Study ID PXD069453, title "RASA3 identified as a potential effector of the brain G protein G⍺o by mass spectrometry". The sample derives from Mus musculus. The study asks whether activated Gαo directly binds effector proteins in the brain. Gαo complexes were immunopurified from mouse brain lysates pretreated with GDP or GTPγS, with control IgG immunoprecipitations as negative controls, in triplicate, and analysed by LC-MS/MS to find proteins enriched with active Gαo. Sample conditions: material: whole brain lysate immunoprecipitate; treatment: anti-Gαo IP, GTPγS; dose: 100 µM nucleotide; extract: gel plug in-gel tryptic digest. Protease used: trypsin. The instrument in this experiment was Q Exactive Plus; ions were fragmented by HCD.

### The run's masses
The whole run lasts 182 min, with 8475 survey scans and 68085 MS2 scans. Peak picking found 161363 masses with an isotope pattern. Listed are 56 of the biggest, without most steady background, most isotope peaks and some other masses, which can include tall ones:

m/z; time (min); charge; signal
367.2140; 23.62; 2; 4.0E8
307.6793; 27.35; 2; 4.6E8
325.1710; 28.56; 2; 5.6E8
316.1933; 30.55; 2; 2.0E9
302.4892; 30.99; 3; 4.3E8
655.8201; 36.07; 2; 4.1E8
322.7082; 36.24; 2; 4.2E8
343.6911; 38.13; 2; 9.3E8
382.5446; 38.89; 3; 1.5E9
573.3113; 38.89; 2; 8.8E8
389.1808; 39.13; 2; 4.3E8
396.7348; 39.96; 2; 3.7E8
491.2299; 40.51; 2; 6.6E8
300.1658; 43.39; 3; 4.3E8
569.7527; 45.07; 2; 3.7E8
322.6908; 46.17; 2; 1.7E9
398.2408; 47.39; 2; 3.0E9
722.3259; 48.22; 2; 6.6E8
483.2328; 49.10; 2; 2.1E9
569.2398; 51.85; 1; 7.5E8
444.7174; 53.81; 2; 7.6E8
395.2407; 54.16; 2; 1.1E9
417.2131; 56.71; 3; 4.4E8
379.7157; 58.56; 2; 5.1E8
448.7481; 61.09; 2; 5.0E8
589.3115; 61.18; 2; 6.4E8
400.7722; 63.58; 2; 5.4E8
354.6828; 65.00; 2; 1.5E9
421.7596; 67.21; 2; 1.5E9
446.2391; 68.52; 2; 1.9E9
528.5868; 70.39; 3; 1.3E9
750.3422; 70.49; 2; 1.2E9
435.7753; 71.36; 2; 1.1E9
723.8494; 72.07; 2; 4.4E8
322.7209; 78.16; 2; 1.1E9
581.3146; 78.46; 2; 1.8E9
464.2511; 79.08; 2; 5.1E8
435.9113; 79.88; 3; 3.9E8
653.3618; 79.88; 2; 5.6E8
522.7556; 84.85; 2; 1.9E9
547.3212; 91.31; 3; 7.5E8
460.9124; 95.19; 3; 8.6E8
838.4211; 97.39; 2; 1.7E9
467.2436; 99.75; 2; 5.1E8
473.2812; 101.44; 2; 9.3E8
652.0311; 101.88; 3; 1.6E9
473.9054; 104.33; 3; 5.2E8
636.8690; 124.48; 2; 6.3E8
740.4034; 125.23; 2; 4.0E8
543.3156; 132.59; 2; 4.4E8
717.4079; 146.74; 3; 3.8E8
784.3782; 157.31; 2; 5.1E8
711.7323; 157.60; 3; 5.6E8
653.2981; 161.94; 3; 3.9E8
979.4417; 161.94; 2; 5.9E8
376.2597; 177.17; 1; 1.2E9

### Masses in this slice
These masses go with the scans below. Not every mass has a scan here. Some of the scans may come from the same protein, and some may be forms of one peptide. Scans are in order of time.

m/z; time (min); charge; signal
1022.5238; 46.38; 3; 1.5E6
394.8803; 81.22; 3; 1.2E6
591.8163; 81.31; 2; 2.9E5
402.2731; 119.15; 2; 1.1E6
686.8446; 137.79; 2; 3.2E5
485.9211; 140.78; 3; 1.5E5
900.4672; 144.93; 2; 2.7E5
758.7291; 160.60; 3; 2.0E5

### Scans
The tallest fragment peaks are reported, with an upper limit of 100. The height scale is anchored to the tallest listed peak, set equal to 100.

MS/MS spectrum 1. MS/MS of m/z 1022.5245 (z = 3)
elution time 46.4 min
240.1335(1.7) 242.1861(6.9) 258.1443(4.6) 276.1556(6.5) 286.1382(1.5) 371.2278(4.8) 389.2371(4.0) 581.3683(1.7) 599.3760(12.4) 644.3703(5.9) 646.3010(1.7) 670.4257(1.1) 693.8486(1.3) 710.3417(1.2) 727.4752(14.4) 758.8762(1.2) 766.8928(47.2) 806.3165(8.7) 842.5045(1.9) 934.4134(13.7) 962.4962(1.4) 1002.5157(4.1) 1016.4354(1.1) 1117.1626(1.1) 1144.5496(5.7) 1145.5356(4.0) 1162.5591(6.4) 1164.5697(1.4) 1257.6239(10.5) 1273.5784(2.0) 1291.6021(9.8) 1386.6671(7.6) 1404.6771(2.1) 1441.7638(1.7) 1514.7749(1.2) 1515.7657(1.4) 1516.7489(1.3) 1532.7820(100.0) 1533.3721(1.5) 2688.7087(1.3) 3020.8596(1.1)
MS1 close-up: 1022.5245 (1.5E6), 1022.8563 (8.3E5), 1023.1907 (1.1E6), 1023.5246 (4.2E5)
Match: AHSPVQSGLPGMQNLKADPEELFTKLEK at M+1 (less likely)
Peak identities:
258.1443: y2-H2O
276.1556: y2
371.2278: y3-H2O
389.2371: y3
1144.5496: b12-H2O
1145.5356: b12-NH3
1162.5591: b12
1273.5784: b13-NH3
1386.6671: b14-H2O
1404.6771: b14

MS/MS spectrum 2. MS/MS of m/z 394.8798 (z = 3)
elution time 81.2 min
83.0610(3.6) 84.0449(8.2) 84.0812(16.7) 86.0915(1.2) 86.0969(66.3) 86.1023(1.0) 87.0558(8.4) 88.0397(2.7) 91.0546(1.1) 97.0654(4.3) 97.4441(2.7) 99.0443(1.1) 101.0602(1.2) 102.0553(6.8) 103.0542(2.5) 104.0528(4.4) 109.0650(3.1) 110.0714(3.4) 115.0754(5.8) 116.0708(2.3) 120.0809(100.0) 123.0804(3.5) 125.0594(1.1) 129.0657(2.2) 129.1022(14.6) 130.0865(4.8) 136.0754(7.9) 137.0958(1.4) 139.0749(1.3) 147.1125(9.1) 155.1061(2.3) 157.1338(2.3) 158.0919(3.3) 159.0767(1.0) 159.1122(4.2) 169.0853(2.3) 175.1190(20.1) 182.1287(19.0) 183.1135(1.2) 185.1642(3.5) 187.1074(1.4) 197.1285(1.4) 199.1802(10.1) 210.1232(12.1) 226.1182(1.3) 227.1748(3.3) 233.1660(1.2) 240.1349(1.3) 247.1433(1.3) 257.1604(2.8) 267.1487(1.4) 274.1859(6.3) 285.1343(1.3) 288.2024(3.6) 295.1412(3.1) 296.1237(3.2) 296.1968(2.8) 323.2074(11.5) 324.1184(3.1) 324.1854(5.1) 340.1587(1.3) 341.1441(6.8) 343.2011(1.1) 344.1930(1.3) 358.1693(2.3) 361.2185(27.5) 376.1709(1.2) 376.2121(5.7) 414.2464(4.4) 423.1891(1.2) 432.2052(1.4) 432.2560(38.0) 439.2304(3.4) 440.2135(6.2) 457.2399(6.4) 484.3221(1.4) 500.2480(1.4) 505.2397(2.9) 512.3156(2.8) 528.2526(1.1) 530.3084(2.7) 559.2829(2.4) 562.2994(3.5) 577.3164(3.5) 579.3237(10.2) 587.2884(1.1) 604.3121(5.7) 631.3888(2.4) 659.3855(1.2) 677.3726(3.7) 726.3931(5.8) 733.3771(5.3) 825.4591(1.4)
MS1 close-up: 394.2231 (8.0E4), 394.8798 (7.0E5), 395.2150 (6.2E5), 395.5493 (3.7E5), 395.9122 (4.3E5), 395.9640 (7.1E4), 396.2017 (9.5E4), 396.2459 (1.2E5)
Match: NDKVFFASVR (almost certain)
Source protein: Misshapen-like kinase 1 (Mink1, Q9JM52) (or a close relative)
Peak identities:
84.0812: imm. K-NH3
87.0558: a1
88.0397: imm. D
120.0809: imm. F
158.0919: y1-NH3
159.0767: int(AS)
159.1122: int(SV-CO)
175.1190: y1
187.1074: int(SV)
247.1433: int(VF)
257.1604: y2-NH3
267.1487: int(FF-CO)
274.1859: y2
295.1412: int(FF)
340.1587: b3-H2O
341.1441: b3-NH3
344.1930: y3-NH3
358.1693: b3
361.2185: y3
414.2464: y4-H2O
432.2560: y4
439.2304: b4-H2O
440.2135: b4-NH3
457.2399: b4
562.2994: y5-NH3
579.3237: y5
604.3121: b5
726.3931: y6
825.4591: y7

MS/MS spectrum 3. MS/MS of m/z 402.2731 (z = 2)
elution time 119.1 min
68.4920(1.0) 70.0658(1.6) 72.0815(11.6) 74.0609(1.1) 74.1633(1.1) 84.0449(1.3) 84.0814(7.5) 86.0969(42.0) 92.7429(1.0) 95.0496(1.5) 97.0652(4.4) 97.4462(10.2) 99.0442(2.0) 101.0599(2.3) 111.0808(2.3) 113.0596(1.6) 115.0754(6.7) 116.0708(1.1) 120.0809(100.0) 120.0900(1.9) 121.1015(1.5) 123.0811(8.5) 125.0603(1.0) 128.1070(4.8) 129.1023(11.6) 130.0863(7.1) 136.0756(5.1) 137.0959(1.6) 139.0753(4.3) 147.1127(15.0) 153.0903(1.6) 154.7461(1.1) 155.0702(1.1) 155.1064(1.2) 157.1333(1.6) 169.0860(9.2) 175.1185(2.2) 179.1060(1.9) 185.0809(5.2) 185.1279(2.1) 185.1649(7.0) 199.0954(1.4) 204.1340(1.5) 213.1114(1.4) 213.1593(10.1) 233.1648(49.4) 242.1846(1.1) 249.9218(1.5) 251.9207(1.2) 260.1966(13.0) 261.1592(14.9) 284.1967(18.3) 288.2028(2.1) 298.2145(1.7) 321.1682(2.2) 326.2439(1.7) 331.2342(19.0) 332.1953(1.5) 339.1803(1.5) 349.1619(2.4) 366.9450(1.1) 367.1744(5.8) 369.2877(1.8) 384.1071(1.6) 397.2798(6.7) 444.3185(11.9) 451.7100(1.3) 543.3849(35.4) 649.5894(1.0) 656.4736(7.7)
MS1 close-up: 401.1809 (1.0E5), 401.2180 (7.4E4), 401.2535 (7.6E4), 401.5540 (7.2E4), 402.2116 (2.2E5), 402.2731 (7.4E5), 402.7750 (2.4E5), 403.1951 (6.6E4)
Match: FLVIALK (almost certain)
Source protein: Misshapen-like kinase 1 (Mink1, Q9JM52) (or a close relative)
Peak identities:
72.0815: imm. V
84.0814: imm. K-NH3
86.0969: imm. L/I
120.0809: imm. F
129.1023: y1-H2O
130.0863: y1-NH3
147.1127: y1
157.1333: int(IA-CO)
185.1279: int(IA)
185.1649: int(LV-CO)
213.1593: int(LV)
233.1648: a2
242.1846: y2-H2O
260.1966: y2
261.1592: b2
284.1967: int(VIA)
298.2145: int(IAL)
326.2439: int(LVI)
331.2342: y3
397.2798: int(LVIA)
444.3185: y4
543.3849: y5
656.4736: y6

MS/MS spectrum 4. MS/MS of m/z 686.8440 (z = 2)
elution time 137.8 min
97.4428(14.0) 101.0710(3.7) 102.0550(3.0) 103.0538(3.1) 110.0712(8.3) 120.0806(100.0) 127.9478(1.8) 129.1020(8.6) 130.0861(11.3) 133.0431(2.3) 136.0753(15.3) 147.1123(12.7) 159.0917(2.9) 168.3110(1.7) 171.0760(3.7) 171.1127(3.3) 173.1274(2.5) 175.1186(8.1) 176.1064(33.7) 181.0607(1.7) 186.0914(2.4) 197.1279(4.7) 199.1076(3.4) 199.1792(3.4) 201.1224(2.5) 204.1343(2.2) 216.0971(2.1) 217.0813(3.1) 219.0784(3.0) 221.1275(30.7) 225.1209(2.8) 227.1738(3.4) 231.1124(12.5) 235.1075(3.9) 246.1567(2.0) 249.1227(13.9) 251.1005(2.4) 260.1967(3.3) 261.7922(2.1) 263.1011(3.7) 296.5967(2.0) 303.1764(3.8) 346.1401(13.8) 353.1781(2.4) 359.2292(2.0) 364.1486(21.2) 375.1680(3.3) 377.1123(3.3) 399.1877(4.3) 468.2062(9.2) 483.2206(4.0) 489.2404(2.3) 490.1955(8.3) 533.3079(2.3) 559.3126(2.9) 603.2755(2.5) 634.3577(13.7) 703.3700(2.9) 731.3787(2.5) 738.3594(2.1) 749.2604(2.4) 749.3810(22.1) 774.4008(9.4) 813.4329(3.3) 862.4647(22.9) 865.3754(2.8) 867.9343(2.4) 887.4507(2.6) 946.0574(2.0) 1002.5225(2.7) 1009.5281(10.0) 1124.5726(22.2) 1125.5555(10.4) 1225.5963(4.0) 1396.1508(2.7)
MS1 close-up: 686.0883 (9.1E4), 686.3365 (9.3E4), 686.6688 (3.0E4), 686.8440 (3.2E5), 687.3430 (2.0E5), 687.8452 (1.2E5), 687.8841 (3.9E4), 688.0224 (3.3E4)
Match: FTDFIDTC[+57.0215]LIK (almost certain)
Source protein: Misshapen-like kinase 1 (Mink1, Q9JM52)
Peak identities:
120.0806: imm. F
129.1020: y1-H2O
130.0861: y1-NH3
133.0431: imm. C(cam)
147.1123: y1
199.1792: int(LI-CO)
217.0813: int(TD)
221.1275: a2
227.1738: int(LI)
231.1124: b2-H2O
235.1075: int(DF-CO)
249.1227: b2
260.1967: y2
263.1011: int(DF)
346.1401: b3-H2O
364.1486: b3
375.1680: int(TC[+57.0215]L)
377.1123: int(DTC[+57.0215])
490.1955: int(IDTC[+57.0215])
533.3079: y4
634.3577: y5
731.3787: y6-H2O
749.3810: y6
862.4647: y7
1009.5281: y8
1124.5726: y9
1225.5963: y10

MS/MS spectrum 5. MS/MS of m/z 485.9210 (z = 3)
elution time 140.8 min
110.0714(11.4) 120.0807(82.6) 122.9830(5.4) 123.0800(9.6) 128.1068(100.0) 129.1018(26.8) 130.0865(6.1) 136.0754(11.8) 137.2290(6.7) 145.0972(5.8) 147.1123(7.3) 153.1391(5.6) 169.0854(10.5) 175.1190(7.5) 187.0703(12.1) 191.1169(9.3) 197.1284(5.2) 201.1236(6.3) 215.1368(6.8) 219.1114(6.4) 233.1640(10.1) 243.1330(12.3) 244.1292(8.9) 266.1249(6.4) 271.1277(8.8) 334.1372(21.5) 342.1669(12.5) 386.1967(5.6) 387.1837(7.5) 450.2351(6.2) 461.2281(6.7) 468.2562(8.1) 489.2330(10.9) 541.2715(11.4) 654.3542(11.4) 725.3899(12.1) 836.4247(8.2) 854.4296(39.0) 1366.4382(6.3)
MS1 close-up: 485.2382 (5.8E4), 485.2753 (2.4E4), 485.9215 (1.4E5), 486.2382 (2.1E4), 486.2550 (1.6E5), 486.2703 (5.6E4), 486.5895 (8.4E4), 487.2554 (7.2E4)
Match: [+42.0106]-LDAFIEALHQEK (highly likely)
Source protein: Dynamin-like GTPase OPA1, mitochondrial (Opa1, P58281)
Peak identities:
110.0714: imm. H
120.0807: imm. F
128.1068: a1
129.1018: y1-H2O
130.0865: y1-NH3
147.1123: y1
187.0703: int(DA)
191.1169: int(AF-CO)
219.1114: int(AF)
243.1330: a2
266.1249: int(HQ)
271.1277: b2
334.1372: int(DAF)
342.1669: b3
387.1837: y3-NH3
489.2330: b4
541.2715: y4
654.3542: y5
725.3899: y6
836.4247: y7-H2O
854.4296: y7

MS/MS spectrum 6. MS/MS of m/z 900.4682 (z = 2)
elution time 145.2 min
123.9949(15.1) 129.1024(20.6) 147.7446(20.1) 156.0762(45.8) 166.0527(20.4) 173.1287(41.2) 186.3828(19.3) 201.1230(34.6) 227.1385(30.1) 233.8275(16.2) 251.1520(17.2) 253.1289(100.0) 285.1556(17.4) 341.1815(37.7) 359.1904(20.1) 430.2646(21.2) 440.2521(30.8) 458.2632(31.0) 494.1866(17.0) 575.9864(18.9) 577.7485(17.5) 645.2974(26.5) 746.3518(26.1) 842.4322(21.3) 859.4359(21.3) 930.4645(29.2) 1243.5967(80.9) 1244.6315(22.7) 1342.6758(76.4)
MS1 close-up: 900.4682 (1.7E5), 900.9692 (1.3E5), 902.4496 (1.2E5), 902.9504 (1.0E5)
Match: unassigned

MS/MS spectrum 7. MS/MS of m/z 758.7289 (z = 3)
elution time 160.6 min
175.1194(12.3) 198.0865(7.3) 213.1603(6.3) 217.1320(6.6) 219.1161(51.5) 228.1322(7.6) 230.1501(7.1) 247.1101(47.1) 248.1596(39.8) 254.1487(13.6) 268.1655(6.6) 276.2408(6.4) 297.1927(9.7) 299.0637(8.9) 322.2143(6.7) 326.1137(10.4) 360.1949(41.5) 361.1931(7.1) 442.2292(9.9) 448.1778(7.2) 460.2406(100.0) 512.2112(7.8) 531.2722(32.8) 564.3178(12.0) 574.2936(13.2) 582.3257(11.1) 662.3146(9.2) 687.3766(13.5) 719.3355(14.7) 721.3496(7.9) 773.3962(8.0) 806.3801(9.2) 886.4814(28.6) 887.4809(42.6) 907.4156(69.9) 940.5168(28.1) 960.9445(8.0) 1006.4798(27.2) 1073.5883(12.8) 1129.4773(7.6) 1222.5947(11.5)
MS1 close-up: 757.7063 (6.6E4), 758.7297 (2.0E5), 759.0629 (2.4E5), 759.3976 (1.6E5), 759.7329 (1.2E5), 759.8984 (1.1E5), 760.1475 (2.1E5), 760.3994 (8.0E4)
Match: M[+15.9949]VLVDLPGVINTVTSGMAPDTK (almost certain)
Source protein: Dynamin-like GTPase OPA1, mitochondrial (Opa1, P58281)
Peak identities:
213.1603: int(VL)
219.1161: a2
228.1322: int(IN)
230.1501: y2-H2O
247.1101: b2
248.1596: y2
254.1487: int(PGV)
268.1655: int(LPG)
360.1949: b3
442.2292: y4-H2O
460.2406: y4
531.2722: y5
574.2936: b5
582.3257: int(PGVINT)
662.3146: y6
687.3766: b6
719.3355: y7
806.3801: y8
907.4156: y9
940.5168: b9
1006.4798: y10

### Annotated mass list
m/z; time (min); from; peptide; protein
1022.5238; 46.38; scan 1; AHSPVQSGLPGMQNLKADPEELFTKLEK at M+1 (only a guess); -
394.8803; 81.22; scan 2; NDKVFFASVR; Mink1 (or a close relative)
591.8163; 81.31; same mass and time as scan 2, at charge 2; NDKVFFASVR; Mink1 (or a close relative)
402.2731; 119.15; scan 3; FLVIALK; Mink1 (or a close relative)
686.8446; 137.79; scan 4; FTDFIDTC[+57.0215]LIK; Mink1
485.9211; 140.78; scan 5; [+42.0106]-LDAFIEALHQEK; Opa1
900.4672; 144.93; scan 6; no label; -
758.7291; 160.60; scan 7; M[+15.9949]VLVDLPGVINTVTSGMAPDTK; Opa1

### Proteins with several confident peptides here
- Scans 2, 3 and 4: 3 peptides of Misshapen-like kinase 1 (Mink1, Q9JM52). These scans cover residues 262-272, 1105-1111 and 1279-1288 of its 1308 residues. 2 of the peptides could also come from a close relative.
- Scans 5 and 7: 2 peptides of Dynamin-like GTPase OPA1, mitochondrial (Opa1, P58281). These scans cover residues 394-415 and 949-960 of its 960 residues.